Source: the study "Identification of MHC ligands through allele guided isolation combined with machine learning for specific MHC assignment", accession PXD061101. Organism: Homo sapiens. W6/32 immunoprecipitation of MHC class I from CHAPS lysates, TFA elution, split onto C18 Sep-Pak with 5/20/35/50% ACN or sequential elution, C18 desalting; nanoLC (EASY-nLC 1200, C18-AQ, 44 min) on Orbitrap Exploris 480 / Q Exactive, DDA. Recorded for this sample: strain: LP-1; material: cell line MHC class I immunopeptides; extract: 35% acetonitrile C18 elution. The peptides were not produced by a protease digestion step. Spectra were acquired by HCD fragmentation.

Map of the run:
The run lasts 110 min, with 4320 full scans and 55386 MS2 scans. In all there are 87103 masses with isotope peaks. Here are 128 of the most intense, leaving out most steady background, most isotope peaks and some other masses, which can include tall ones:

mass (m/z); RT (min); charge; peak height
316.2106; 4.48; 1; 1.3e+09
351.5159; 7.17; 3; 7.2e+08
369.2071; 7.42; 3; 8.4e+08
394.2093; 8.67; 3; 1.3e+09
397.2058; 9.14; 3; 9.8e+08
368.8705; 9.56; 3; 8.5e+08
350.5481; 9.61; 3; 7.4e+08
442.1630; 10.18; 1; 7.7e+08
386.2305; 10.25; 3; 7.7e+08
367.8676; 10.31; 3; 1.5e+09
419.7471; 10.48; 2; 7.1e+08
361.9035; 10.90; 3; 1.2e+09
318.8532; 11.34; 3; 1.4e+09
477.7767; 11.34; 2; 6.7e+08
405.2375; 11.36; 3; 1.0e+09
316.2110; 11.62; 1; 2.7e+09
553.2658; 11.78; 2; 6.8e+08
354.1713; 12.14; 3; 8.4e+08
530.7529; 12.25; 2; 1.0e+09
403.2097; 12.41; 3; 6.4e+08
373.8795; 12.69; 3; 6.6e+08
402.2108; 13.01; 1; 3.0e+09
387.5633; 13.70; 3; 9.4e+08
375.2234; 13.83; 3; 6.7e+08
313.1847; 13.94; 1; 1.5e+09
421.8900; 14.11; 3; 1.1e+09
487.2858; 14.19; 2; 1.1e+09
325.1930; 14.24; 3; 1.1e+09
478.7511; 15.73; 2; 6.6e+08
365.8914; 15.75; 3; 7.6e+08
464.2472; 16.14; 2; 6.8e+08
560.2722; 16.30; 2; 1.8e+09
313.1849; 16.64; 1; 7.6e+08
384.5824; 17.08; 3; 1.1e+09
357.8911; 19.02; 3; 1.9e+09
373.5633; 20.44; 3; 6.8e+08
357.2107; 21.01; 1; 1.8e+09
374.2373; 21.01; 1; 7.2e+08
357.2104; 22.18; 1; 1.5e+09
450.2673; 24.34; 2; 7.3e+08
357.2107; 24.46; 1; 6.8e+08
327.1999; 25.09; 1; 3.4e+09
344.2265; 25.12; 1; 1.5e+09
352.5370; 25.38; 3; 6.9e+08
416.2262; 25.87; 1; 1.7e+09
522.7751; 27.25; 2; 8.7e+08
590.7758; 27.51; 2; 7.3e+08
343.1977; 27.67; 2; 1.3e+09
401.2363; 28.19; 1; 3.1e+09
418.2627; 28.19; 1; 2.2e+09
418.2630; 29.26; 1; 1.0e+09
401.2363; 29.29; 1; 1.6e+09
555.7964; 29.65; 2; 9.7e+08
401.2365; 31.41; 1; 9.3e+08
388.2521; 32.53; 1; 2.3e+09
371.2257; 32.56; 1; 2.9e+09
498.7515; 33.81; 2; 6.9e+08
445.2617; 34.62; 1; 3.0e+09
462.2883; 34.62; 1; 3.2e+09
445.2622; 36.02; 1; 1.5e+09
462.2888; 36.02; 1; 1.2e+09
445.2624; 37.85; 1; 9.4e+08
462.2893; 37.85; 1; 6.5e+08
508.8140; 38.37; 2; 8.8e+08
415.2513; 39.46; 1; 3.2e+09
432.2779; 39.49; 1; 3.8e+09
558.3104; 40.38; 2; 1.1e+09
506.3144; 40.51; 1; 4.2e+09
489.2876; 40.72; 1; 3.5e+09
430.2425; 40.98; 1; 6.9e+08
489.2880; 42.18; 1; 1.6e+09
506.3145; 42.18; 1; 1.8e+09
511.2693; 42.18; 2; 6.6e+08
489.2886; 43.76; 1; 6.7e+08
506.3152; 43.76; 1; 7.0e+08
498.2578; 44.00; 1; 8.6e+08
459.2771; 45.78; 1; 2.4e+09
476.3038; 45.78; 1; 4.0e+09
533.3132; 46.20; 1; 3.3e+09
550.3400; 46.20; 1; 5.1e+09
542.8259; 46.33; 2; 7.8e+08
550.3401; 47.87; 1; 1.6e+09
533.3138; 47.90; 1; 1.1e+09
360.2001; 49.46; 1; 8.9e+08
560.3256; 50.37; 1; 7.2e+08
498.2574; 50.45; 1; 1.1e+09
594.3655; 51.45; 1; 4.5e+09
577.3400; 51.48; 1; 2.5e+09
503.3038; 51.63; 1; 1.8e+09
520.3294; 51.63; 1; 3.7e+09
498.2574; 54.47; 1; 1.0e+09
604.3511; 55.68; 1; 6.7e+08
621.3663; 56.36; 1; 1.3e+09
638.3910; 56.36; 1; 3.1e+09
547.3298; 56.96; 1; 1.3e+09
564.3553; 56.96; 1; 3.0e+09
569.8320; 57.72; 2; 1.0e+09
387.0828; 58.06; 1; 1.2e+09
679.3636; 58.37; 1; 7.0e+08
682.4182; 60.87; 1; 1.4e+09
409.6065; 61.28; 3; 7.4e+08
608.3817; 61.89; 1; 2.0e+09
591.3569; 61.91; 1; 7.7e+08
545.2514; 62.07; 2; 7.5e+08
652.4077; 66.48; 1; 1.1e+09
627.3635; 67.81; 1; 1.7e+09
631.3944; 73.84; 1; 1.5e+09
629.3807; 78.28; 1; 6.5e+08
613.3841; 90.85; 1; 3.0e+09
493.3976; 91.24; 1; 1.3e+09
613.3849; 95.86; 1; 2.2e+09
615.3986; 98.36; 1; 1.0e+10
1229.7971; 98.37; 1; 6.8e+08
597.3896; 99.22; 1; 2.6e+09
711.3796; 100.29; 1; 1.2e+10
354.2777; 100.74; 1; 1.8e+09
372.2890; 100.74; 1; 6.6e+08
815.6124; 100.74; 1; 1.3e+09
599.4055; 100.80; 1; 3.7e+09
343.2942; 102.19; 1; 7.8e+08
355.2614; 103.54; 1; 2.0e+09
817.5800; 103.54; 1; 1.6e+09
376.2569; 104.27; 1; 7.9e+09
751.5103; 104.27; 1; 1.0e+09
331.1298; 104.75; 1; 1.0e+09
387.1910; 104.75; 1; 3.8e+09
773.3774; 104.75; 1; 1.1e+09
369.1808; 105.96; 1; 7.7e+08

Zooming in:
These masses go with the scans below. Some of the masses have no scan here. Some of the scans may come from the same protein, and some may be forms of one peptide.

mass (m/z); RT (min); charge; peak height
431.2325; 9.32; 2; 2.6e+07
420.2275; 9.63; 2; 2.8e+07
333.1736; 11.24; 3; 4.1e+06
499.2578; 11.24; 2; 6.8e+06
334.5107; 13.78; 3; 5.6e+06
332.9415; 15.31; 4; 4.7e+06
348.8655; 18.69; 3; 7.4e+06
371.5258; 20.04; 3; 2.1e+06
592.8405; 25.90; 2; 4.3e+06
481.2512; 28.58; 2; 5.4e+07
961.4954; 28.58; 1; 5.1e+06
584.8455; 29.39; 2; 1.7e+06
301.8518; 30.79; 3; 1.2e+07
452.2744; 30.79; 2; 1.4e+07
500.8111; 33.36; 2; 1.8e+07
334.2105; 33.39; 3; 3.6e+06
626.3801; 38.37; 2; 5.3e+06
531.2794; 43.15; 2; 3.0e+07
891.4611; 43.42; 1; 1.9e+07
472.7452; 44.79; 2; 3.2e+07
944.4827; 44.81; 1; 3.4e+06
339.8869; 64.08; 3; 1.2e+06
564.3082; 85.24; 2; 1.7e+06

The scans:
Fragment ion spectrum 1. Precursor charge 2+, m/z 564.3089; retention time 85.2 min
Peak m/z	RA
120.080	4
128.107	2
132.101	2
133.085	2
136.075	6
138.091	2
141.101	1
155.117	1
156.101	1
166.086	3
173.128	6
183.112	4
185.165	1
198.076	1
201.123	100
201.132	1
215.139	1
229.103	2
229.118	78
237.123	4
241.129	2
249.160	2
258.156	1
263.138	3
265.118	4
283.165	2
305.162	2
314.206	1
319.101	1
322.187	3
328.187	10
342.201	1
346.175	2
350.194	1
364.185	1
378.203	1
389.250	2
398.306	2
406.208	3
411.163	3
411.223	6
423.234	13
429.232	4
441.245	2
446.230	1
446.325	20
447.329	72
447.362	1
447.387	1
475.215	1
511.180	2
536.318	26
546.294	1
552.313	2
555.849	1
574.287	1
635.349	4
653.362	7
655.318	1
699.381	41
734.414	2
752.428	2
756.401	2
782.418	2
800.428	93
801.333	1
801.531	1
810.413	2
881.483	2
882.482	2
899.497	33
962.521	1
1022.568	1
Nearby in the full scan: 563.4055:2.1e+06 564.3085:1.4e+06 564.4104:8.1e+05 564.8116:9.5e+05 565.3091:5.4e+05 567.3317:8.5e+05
Peptide: DLVTYITRF
Est. probability: 0.99
Peak assignments:
* 120.080 = imm. F
* 136.075 = imm. Y
* 166.086 = y1
* 201.123 = a2
* 215.139 = int IT
* 229.118 = b2
* 237.123 = int TY-CO
* 258.156 = int TR
* 265.118 = int TY
* 305.162 = y2-NH3
* 314.206 = int LVT
* 322.187 = y2
* 328.187 = b3
* 346.175 = int VTY-H2O
* 350.194 = y5^2
* 364.185 = int VTY
* 378.203 = int TYI
* 406.208 = y3-NH3
* 411.223 = b4-H2O
* 423.234 = y3
* 429.232 = b4
* 441.245 = y7-H2O^2
* 536.318 = y4
* 574.287 = b5-H2O
* 699.381 = y5
* 782.418 = y6-H2O
* 800.428 = y6
* 881.483 = y7-H2O
* 899.497 = y7
* 962.521 = b8

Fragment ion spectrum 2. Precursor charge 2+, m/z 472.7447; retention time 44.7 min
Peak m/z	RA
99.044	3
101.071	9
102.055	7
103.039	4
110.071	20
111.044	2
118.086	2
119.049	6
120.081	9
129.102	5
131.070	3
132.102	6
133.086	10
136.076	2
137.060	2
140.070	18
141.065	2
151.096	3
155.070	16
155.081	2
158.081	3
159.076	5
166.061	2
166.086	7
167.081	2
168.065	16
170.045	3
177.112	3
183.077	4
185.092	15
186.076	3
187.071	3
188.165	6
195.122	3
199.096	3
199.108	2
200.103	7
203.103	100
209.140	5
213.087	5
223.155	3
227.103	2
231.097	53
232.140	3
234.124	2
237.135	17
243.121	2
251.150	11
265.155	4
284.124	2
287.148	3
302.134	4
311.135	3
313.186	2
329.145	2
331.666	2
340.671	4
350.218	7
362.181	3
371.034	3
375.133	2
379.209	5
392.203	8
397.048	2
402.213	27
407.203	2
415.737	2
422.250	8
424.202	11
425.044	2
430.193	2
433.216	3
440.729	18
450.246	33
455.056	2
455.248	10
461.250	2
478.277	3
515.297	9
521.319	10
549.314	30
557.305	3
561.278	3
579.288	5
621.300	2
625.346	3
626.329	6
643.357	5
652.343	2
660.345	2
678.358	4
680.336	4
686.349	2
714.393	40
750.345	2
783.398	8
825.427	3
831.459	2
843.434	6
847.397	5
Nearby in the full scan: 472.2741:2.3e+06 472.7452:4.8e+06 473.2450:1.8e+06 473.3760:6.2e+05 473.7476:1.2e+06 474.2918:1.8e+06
Peptide: TEAQIHVF
Est. probability: 0.99
Peak assignments:
* 101.071 = imm. Q
* 102.055 = imm. E
* 110.071 = imm. H
* 120.081 = imm. F
* 166.086 = y1
* 200.103 = int AQ
* 203.103 = a2
* 209.140 = int HV-CO
* 213.087 = b2-H2O
* 223.155 = int IH-CO
* 231.097 = b2
* 237.135 = int HV
* 251.150 = int IH
* 265.155 = y2
* 284.124 = b3-H2O
* 302.134 = b3
* 311.135 = int EAQ-H2O
* 313.186 = int AQI
* 329.145 = int EAQ
* 331.666 = b6-H2O^2
* 340.671 = b6^2
* 350.218 = int IHV
* 379.209 = int QIH
* 402.213 = y3
* 430.193 = b4
* 450.246 = int AQIH
* 478.277 = int QIHV
* 515.297 = y4
* 626.329 = y5-NH3
* 643.357 = y5
* 652.343 = a6
* 680.336 = b6
* 714.393 = y6
* 825.427 = y7-H2O
* 843.434 = y7

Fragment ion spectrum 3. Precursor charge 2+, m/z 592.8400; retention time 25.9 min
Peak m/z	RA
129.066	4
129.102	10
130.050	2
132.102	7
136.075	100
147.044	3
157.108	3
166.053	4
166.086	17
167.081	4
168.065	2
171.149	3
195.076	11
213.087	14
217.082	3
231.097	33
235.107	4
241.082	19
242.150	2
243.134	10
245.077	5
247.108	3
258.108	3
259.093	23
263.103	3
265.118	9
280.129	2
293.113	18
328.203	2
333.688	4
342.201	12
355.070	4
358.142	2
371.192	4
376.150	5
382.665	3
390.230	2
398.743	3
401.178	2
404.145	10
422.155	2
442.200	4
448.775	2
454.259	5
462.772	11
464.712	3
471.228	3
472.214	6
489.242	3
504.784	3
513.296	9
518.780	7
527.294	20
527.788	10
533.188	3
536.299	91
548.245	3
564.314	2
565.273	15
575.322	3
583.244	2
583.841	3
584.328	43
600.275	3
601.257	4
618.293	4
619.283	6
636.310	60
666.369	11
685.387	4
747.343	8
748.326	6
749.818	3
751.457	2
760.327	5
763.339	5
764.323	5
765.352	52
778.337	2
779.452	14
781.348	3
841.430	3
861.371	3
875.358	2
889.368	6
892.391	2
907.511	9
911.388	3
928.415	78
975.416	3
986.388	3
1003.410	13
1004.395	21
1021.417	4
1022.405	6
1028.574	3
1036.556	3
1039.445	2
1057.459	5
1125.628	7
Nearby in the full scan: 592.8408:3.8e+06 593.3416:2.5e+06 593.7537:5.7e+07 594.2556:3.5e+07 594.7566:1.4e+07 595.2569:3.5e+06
Peptide: no peptide assigned
Several fragments fit a peptide of similar m/z: EEYEARENF/2 at m/z 593.75, with y1 166.086, b2 259.093, y2 280.129, b3 422.155, y4 565.273, y5 636.310, y6 765.352, b6 778.337, y7 928.415, b8 1021.417, y8 1057.459

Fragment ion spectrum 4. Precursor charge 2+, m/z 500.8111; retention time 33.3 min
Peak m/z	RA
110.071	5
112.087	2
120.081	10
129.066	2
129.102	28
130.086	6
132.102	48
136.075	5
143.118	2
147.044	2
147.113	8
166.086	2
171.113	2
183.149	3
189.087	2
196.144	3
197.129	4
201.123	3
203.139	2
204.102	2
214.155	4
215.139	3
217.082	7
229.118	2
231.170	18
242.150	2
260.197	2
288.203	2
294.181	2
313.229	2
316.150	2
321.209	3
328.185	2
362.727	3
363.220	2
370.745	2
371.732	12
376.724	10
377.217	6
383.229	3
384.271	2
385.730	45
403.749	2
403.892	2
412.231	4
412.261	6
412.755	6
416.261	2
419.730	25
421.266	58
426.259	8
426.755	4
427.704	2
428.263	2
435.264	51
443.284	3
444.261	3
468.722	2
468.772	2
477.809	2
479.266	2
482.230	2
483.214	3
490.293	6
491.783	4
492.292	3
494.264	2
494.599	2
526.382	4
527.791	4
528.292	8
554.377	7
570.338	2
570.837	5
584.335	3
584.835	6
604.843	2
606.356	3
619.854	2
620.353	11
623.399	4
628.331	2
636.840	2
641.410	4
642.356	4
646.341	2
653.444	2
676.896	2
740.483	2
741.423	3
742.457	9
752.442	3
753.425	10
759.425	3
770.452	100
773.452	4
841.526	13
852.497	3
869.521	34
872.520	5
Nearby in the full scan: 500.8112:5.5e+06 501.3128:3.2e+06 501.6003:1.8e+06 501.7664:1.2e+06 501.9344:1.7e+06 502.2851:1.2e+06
Peptide: KVRGISEVL
Est. probability: 0.99
Peak assignments:
* 112.087 = imm. R-NH3
* 132.102 = y1
* 143.118 = int GI-CO
* 171.113 = int GI
* 189.087 = int SE-CO
* 201.123 = int IS
* 217.082 = int SE
* 229.118 = int EV
* 231.170 = y2
* 316.150 = int SEV
* 321.209 = b6^2
* 376.724 = b7-H2O^2
* 377.217 = b7-NH3^2
* 384.271 = b3
* 385.730 = b7^2
* 426.259 = b8-H2O^2
* 426.755 = b8-NH3^2
* 435.264 = b8^2
* 526.382 = a5
* 554.377 = b5
* 623.399 = b6-H2O
* 641.410 = b6
* 742.457 = a7
* 752.442 = b7-H2O
* 753.425 = b7-NH3
* 770.452 = b7
* 773.452 = y7
* 841.526 = a8
* 852.497 = b8-NH3
* 869.521 = b8
* 872.520 = y8

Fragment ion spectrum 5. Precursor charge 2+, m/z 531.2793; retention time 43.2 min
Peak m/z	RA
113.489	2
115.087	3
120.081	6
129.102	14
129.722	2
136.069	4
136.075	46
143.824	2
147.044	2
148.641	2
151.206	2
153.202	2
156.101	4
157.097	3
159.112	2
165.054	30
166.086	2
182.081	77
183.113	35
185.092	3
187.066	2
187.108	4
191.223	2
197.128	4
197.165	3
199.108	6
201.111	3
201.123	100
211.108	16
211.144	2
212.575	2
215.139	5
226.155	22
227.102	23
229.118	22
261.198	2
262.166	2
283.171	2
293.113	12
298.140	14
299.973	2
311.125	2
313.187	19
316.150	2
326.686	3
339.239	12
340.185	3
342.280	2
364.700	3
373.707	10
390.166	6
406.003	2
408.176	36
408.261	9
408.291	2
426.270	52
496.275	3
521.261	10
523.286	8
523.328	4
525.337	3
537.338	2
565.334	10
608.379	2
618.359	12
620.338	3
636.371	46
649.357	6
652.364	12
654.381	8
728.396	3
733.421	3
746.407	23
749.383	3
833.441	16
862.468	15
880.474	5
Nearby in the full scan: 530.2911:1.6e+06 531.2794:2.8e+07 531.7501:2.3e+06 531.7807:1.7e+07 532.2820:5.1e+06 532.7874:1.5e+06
Peptide: EVSPKLPEY
Est. probability: 0.99
Peak assignments:
* 136.075 = imm. Y
* 157.097 = int SP-CO
* 159.112 = int VS-CO
* 182.081 = y1
* 185.092 = int SP
* 187.108 = int VS
* 199.108 = int PE-CO
* 201.123 = a2
* 211.108 = b2-H2O
* 211.144 = int LP
* 226.155 = int PK
* 227.102 = int PE
* 229.118 = b2
* 293.113 = y2-H2O
* 298.140 = b3-H2O
* 311.125 = y2
* 313.187 = int SPK
* 316.150 = b3
* 339.239 = int PKL
* 340.185 = int LPE
* 364.700 = y6-H2O^2
* 373.707 = y6^2
* 390.166 = y3-H2O
* 408.176 = y3
* 426.270 = int SPKL
* 521.261 = y4
* 523.286 = b5-H2O
* 565.334 = int PKLPE
* 636.371 = b6-H2O
* 649.357 = y5
* 654.381 = b6
* 728.396 = y6-H2O
* 733.421 = b7-H2O
* 746.407 = y6
* 833.441 = y7
* 862.468 = b8-H2O
* 880.474 = b8

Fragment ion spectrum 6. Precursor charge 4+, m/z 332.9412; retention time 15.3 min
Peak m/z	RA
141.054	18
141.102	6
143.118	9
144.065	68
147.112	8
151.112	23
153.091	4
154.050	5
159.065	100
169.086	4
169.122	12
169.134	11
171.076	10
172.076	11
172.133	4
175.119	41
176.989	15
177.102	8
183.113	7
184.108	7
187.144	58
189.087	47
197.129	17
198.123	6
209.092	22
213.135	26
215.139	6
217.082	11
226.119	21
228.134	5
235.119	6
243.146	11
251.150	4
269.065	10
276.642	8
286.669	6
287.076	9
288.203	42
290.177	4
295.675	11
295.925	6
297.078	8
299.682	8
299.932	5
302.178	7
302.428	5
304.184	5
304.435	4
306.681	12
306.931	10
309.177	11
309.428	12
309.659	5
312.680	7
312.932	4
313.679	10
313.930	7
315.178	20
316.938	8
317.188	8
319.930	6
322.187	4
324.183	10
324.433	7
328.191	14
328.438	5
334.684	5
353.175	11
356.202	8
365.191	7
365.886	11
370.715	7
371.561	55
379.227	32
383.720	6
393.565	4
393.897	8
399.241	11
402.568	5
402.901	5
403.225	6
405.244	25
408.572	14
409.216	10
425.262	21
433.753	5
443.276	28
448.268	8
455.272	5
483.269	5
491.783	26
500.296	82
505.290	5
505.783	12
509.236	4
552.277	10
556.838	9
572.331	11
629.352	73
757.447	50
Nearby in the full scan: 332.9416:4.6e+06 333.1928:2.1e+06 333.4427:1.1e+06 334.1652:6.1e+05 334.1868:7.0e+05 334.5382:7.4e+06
Peptide: DTINKKGFHIR
Est. probability: 0.99
Peak assignments:
* 175.119 = y1
* 187.144 = int TI-CO
* 189.087 = a2
* 197.129 = int TI-H2O
* 213.135 = y3^2
* 215.139 = int TI
* 217.082 = b2
* 228.134 = int IN
* 243.146 = int NK
* 251.150 = int HI
* 286.669 = y4^2
* 288.203 = y2
* 304.184 = y10^4
* 304.435 = y10^4 isotope
* 315.178 = y5^2
* 328.438 = p-H2O^4
* 370.715 = y6-NH3^2
* 371.561 = y9^3
* 379.227 = y6^2
* 405.244 = y10^3
* 425.262 = y3
* 443.276 = y7^2
* 491.783 = y8-NH3^2
* 500.296 = y8^2
* 556.838 = y9^2
* 572.331 = y4
* 629.352 = y5
* 757.447 = y6

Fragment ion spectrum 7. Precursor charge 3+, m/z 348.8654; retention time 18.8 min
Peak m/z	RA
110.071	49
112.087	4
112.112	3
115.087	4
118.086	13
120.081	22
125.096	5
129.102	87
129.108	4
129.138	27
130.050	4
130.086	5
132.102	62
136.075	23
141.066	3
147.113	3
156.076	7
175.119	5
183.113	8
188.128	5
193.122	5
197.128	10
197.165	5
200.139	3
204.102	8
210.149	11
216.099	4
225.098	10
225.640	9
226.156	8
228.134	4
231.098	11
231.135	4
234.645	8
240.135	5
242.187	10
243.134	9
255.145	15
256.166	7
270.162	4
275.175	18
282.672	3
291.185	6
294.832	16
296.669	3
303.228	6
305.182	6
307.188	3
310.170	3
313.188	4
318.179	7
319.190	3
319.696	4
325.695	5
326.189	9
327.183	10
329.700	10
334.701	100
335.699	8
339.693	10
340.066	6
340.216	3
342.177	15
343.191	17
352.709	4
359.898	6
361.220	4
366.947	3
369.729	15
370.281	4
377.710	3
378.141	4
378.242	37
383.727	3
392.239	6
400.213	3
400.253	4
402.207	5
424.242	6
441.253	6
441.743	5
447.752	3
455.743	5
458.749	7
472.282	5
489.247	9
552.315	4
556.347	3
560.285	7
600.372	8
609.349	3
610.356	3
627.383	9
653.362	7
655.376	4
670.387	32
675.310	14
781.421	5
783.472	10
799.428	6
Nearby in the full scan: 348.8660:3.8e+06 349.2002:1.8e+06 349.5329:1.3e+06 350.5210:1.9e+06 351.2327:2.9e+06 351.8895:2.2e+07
Peptide: KLKDAFSHV
Est. probability: 0.99
Peak assignments:
* 110.071 = imm. H
* 118.086 = y1
* 120.081 = imm. F
* 234.645 = b4-NH3^2
* 242.187 = b2
* 255.145 = y2
* 270.162 = b5-NH3^2
* 342.177 = y3
* 343.191 = p-NH3^3
* 370.281 = b3
* 402.207 = y7^2
* 455.743 = b8-NH3^2
* 458.749 = y8^2
* 489.247 = y4
* 556.347 = b5
* 560.285 = y5
* 675.310 = y6

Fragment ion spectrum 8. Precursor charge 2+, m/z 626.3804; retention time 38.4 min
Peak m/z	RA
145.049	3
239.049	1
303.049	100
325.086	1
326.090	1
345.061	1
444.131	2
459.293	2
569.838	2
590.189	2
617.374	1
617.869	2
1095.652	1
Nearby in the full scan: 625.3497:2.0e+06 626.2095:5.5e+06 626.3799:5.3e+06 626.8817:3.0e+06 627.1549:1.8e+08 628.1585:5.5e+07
Peptide: RPITPGTLRQL
Est. probability: 0.60
Alternatives: other 0.40
Peak assignments:
* 617.374 = p-H2O^2
* 617.869 = p-NH3^2
* 1095.652 = y10

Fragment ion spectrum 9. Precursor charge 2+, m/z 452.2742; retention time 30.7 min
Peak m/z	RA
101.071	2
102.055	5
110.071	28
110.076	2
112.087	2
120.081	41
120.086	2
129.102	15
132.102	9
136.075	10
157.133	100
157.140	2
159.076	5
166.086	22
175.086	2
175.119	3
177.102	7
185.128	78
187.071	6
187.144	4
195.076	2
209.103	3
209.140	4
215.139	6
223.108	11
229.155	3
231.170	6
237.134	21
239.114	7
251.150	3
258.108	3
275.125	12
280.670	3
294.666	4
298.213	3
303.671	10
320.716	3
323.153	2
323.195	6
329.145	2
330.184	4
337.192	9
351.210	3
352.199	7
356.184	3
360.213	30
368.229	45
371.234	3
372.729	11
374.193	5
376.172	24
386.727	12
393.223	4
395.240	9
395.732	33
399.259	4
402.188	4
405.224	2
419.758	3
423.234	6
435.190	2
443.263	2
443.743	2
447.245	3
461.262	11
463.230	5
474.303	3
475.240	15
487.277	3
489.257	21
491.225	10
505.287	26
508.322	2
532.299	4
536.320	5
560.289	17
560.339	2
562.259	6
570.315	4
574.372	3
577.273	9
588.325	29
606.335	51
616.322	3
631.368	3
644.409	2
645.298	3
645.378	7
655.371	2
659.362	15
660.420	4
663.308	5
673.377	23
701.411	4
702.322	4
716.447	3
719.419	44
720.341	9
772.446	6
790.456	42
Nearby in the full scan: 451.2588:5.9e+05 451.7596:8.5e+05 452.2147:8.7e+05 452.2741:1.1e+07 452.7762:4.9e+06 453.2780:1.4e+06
Peptide: LAITHHVL
Est. probability: 0.99
Peak assignments:
* 110.071 = imm. H
* 132.102 = y1
* 157.133 = a2
* 185.128 = b2
* 187.144 = int IT-CO
* 209.140 = int HV-CO
* 215.139 = int IT
* 231.170 = y2
* 237.134 = int HV
* 239.114 = int TH
* 275.125 = int HH
* 294.666 = y5-H2O^2
* 298.213 = b3
* 303.671 = y5^2
* 337.192 = b6^2
* 351.210 = y6-H2O^2
* 352.199 = int ITH
* 360.213 = y6^2
* 368.229 = y3
* 374.193 = int HHV
* 376.172 = int THH
* 386.727 = b7^2
* 395.732 = y7^2
* 399.259 = b4
* 423.234 = int AITH
* 475.240 = int THHV
* 487.277 = y4-H2O
* 489.257 = int ITHH
* 505.287 = y4
* 508.322 = a5
* 536.320 = b5
* 588.325 = y5-H2O
* 606.335 = y5
* 655.371 = b6-H2O
* 673.377 = b6
* 701.411 = y6-H2O
* 719.419 = y6
* 772.446 = b7
* 790.456 = y7

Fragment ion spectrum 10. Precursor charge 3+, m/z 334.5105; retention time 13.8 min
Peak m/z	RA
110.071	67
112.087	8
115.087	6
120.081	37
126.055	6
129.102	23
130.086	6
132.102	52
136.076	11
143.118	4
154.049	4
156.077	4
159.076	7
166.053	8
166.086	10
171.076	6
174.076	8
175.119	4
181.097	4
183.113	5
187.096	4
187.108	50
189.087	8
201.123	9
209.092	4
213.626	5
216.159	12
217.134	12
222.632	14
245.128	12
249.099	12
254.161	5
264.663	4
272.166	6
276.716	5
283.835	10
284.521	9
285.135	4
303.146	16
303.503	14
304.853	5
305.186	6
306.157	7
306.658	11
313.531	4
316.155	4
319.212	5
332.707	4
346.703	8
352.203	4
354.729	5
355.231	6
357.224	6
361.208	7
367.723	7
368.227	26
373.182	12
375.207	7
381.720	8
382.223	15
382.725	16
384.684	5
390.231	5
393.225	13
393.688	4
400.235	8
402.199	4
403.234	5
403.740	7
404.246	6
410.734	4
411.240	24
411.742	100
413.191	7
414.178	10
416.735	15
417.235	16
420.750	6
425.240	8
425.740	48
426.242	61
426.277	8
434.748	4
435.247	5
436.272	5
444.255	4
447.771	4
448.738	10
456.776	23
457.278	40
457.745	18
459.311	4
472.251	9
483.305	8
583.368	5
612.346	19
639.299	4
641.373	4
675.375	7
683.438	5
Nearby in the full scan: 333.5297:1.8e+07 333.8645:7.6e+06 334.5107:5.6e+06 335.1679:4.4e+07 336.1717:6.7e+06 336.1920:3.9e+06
Peptide: SERVVQHF
Est. probability: 0.99
Peak assignments:
* 110.071 = imm. H
* 112.087 = imm. R-NH3
* 120.081 = imm. F
* 166.086 = y1
* 187.096 = b3^2
* 189.087 = a2
* 285.135 = y2-H2O
* 303.146 = y2
* 306.658 = y5-NH3^2
* 373.182 = b3
* 393.225 = y6^2
* 413.191 = y3-H2O
* 414.178 = y3-NH3
* 444.255 = a4
* 448.738 = y7-H2O^2
* 457.745 = y7^2
* 472.251 = b4

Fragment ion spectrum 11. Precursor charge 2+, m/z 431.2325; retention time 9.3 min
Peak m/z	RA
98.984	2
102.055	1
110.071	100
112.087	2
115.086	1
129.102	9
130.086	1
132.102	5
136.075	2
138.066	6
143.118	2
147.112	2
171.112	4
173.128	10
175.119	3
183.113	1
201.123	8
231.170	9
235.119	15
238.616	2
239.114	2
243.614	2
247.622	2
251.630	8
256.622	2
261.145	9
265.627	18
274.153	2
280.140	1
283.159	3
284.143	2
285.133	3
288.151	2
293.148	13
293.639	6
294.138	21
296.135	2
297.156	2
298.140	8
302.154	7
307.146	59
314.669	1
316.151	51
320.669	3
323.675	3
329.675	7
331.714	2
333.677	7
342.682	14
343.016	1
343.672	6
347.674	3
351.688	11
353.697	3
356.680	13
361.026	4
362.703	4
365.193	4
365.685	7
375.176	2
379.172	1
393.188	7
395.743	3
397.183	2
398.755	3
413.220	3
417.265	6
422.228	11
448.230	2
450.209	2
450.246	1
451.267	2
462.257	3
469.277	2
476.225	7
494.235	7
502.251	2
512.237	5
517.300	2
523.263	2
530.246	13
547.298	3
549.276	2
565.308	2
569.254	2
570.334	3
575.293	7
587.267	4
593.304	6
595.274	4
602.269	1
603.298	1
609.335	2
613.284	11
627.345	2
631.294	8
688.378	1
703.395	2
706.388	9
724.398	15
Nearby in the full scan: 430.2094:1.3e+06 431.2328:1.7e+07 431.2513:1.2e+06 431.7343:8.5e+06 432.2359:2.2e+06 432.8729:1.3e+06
Peptide: HPGTHTVL
Est. probability: 0.99
Peak assignments:
* 110.071 = imm. H
* 132.102 = y1
* 173.128 = int TV-CO
* 183.113 = int TV-H2O
* 201.123 = int TV
* 231.170 = y2
* 235.119 = b2
* 239.114 = int TH
* 256.622 = b5-H2O^2
* 265.627 = b5^2
* 296.135 = int GTH
* 307.146 = b6-H2O^2
* 316.151 = b6^2
* 353.697 = y7-H2O^2
* 356.680 = b7-H2O^2
* 362.703 = y7^2
* 365.193 = a4
* 365.685 = b7^2
* 375.176 = b4-H2O
* 393.188 = b4
* 397.183 = int GTHT
* 422.228 = p-H2O^2
* 451.267 = y4-H2O
* 469.277 = y4
* 494.235 = int PGTHT
* 502.251 = a5
* 512.237 = b5-H2O
* 530.246 = b5
* 593.304 = int PGTHTV
* 603.298 = a6
* 609.335 = y6-H2O
* 613.284 = b6-H2O
* 627.345 = y6
* 631.294 = b6
* 706.388 = y7-H2O
* 724.398 = y7

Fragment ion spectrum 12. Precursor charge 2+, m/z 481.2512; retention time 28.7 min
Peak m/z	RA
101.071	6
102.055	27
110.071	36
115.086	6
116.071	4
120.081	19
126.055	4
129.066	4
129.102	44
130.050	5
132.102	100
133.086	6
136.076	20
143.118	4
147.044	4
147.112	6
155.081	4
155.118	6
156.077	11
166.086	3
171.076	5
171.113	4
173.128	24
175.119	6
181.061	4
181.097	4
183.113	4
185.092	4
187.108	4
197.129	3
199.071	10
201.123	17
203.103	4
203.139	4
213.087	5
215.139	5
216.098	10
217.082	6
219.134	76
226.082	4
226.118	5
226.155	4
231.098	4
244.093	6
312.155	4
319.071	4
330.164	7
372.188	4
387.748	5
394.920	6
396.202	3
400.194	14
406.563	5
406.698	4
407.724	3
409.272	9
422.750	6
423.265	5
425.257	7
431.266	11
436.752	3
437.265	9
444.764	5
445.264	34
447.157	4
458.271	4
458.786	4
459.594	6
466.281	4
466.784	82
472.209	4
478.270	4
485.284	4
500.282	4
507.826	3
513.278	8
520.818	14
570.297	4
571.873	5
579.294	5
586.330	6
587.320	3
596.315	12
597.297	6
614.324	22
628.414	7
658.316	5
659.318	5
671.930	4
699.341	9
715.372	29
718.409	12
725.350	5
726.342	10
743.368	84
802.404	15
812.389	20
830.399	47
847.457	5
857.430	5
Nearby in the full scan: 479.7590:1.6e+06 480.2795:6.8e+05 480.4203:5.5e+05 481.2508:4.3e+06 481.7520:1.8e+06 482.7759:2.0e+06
Peptide: NERLTESL
Est. probability: 0.95
Peak assignments:
* 102.055 = imm. E
* 132.102 = y1
* 197.129 = int LT-H2O
* 199.071 = int ES-H2O
* 201.123 = y2-H2O
* 203.103 = int TE-CO
* 213.087 = int TE-H2O
* 215.139 = int LT
* 216.098 = a2
* 217.082 = int ES
* 219.134 = y2
* 226.082 = b2-H2O
* 231.098 = int TE
* 244.093 = b2
* 330.164 = y3-H2O
* 372.188 = b6^2
* 400.194 = b3
* 406.698 = b7-H2O^2
* 485.284 = a4
* 500.282 = int ERLT
* 513.278 = b4
* 586.330 = a5
* 596.315 = b5-H2O
* 597.297 = b5-NH3
* 614.324 = b5
* 715.372 = a6
* 718.409 = y6
* 726.342 = b6-NH3
* 743.368 = b6
* 802.404 = a7
* 812.389 = b7-H2O
* 830.399 = b7
* 847.457 = y7

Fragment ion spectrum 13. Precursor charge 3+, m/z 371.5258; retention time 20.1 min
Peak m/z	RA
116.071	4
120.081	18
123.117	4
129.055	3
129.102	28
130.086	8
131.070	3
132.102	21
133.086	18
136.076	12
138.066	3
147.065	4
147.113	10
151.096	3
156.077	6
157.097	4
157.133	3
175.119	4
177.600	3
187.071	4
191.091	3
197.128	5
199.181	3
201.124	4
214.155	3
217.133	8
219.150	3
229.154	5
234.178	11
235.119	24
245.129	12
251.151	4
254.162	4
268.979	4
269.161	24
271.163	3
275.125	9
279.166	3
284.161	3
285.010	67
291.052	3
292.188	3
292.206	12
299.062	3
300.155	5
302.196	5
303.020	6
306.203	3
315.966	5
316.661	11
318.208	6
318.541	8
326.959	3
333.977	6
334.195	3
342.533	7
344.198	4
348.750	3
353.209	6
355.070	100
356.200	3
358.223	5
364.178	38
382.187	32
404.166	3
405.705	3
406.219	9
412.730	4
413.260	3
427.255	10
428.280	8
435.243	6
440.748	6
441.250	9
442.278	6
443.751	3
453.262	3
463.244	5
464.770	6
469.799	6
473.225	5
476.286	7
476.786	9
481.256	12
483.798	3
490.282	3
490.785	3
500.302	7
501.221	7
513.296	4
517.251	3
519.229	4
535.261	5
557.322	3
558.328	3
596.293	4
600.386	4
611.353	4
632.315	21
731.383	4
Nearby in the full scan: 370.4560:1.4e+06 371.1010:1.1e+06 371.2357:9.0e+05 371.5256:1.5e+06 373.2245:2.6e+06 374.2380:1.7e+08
Peptide: HPFVPEHHL
Est. probability: 0.99
Peak assignments:
* 120.081 = imm. F
* 132.102 = y1
* 235.119 = b2
* 251.151 = y2-H2O
* 269.161 = y2
* 316.661 = y5^2
* 344.198 = int PFV
* 364.178 = b3-H2O
* 382.187 = b3
* 404.166 = int EHH
* 406.219 = y3
* 441.250 = int PFVP
* 453.262 = a4
* 463.244 = b4-H2O
* 481.256 = b4
* 501.221 = int PEHH
* 517.251 = y4-H2O
* 535.261 = y4
* 632.315 = y5
* 731.383 = y6

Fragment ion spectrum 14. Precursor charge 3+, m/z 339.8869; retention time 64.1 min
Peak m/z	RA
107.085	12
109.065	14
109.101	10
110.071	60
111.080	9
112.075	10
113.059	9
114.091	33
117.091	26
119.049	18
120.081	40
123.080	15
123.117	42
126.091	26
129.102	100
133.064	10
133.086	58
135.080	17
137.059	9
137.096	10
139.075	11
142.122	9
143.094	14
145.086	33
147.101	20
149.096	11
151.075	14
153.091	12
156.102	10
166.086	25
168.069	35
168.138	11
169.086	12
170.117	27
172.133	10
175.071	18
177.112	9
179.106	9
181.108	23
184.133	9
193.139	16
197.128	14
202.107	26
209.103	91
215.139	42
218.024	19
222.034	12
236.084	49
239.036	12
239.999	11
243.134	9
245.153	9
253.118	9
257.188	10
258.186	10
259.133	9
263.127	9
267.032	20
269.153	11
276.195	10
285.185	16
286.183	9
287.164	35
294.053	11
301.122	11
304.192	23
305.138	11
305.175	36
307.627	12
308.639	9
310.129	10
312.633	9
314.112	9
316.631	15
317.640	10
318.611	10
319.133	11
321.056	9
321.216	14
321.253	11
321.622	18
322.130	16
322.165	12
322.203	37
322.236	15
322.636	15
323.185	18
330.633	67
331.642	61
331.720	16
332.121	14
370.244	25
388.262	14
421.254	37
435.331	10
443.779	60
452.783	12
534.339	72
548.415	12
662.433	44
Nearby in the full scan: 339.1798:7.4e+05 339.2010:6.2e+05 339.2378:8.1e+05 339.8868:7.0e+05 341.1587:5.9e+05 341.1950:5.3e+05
Peptide: IELKLVRF
Est. probability: 0.98
Peak assignments:
* 120.081 = imm. F
* 166.086 = y1
* 215.139 = a2
* 243.134 = b2
* 331.720 = y5^2
* 388.262 = y6^2
* 421.254 = y3
* 443.779 = y7-H2O^2
* 452.783 = y7^2
* 534.339 = y4
* 662.433 = y5

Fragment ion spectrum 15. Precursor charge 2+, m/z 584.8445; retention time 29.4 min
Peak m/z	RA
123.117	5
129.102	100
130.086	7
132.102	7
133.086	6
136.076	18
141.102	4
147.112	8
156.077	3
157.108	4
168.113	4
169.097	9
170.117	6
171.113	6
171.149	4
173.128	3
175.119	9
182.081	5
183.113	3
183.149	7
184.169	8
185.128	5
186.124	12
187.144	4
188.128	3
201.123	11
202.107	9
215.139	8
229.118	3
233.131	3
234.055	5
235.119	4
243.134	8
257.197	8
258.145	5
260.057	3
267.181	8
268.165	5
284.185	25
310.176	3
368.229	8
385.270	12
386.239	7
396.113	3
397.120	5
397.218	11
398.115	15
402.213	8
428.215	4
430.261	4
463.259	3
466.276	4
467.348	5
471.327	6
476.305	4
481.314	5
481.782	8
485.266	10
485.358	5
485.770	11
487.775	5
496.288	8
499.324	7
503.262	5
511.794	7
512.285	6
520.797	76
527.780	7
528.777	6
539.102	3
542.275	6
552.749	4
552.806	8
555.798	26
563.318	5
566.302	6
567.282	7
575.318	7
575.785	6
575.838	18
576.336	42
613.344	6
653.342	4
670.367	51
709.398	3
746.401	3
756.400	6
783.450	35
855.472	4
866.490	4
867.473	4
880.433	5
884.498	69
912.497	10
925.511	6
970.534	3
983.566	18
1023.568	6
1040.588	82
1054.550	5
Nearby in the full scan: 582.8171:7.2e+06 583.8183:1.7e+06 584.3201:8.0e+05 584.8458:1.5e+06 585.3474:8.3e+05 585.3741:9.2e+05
Peptide: KGVTLGFRYK
Est. probability: 0.99
Peak assignments:
* 129.102 = y1-H2O
* 130.086 = y1-NH3
* 136.076 = imm. Y
* 147.112 = y1
* 168.113 = b2-H2O
* 169.097 = b2-NH3
* 171.113 = int LG
* 173.128 = int VT-CO
* 183.113 = int VT-H2O
* 186.124 = b2
* 187.144 = int TL-CO
* 201.123 = int VT
* 215.139 = int TL
* 257.197 = a3
* 258.145 = int GVT
* 267.181 = b3-H2O
* 268.165 = b3-NH3
* 310.176 = y2
* 368.229 = b4-H2O
* 386.239 = b4
* 430.261 = b8^2
* 466.276 = y3
* 471.327 = a5
* 481.314 = b5-H2O
* 499.324 = b5
* 511.794 = b9^2
* 512.285 = y9-NH3^2
* 520.797 = y9^2
* 575.838 = p-H2O^2
* 576.336 = p-NH3^2
* 613.344 = y4
* 653.342 = y5-NH3
* 670.367 = y5
* 783.450 = y6
* 866.490 = y7-H2O
* 867.473 = y7-NH3
* 884.498 = y7
* 983.566 = y8
* 1023.568 = y9-NH3
* 1040.588 = y9

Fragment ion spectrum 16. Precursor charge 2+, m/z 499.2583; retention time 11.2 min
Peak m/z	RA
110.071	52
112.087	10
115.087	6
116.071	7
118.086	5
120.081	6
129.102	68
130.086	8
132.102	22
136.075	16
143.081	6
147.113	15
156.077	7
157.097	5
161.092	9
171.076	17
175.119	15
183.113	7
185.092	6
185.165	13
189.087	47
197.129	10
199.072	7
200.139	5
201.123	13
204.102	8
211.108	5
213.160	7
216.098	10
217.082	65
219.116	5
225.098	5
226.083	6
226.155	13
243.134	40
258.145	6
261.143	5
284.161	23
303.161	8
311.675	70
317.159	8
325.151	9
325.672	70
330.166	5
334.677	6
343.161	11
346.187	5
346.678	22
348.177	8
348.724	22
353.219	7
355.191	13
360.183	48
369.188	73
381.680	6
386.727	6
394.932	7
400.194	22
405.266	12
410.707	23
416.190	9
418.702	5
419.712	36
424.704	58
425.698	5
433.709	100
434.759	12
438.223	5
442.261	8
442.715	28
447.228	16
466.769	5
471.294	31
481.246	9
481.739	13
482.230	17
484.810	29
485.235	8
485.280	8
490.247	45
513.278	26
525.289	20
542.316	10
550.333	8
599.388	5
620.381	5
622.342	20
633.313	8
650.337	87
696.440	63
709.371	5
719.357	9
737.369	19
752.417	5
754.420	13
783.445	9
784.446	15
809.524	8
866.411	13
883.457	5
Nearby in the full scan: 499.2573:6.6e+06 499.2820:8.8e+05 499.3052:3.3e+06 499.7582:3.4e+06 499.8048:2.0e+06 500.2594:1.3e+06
Peptide: NERLHSEL
Est. probability: 0.99
Peak assignments:
* 110.071 = imm. H
* 112.087 = imm. R-NH3
* 132.102 = y1
* 199.072 = int SE-H2O
* 216.098 = a2
* 217.082 = int SE
* 225.098 = int HS
* 226.083 = b2-H2O
* 243.134 = y2-H2O
* 261.143 = y2
* 317.159 = b5-NH3^2
* 325.672 = b5^2
* 330.166 = y3-H2O
* 348.177 = y3
* 360.183 = b6-H2O^2
* 369.188 = b6^2
* 400.194 = b3
* 424.704 = b7-H2O^2
* 433.709 = b7^2
* 485.235 = y4
* 485.280 = a4
* 490.247 = p-H2O^2
* 513.278 = b4
* 622.342 = a5
* 633.313 = b5-NH3
* 650.337 = b5
* 709.371 = a6
* 719.357 = b6-H2O
* 737.369 = b6
* 754.420 = y6
* 866.411 = b7
* 883.457 = y7
Further peaks fit a co-eluting peptide: STLPKPVQK/2 at m/z 499.30, with y1 147.113, b2 189.087, y4 471.294, y5 599.388, y6 696.440, y7 809.524

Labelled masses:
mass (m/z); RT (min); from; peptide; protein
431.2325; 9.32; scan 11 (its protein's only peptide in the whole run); HPGTHTVL; MRPS18C (rests on one peptide)
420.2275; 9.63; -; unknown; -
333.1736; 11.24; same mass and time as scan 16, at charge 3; NERLHSEL; SCLT1
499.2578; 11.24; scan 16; NERLHSEL; SCLT1
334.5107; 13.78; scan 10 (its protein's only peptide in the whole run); SERVVQHF; ITPR2 (rests on one peptide)
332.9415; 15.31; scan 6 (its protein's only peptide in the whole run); DTINKKGFHIR; TLL1 (rests on one peptide)
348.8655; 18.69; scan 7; KLKDAFSHV; CCDC134
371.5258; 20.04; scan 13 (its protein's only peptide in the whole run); HPFVPEHHL; C1GALT1 (rests on one peptide)
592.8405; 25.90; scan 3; unknown; -
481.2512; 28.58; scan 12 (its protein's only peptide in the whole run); NERLTESL; BET1 (rests on one peptide)
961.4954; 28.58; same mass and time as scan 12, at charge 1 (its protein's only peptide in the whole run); NERLTESL; BET1 (rests on one peptide)
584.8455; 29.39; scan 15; KGVTLGFRYK; RPL9
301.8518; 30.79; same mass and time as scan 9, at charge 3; LAITHHVL; C11orf68
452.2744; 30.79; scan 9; LAITHHVL; C11orf68
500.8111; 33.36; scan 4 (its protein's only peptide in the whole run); KVRGISEVL; MFN2 (rests on one peptide)
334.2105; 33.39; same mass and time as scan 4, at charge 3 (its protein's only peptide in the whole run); KVRGISEVL; MFN2 (rests on one peptide)
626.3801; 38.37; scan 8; RPITPGTLRQL (uncertain); C11orf68, if the peptide is right
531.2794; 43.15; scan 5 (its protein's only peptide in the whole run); EVSPKLPEY; RNF115 (rests on one peptide)
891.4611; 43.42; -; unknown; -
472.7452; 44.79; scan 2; TEAQIHVF; SCLT1
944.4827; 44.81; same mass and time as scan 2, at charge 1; TEAQIHVF; SCLT1
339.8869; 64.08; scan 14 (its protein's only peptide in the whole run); IELKLVRF; HAT1 (rests on one peptide)
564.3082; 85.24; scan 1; DLVTYITRF; ATP6V1C1

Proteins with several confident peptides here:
- Scans 2 and 16: 2 peptides of Sodium channel and clathrin linker 1 (SCLT1, Q96NL6). These scans cover residues 95-102 and 170-177 of its 688 residues.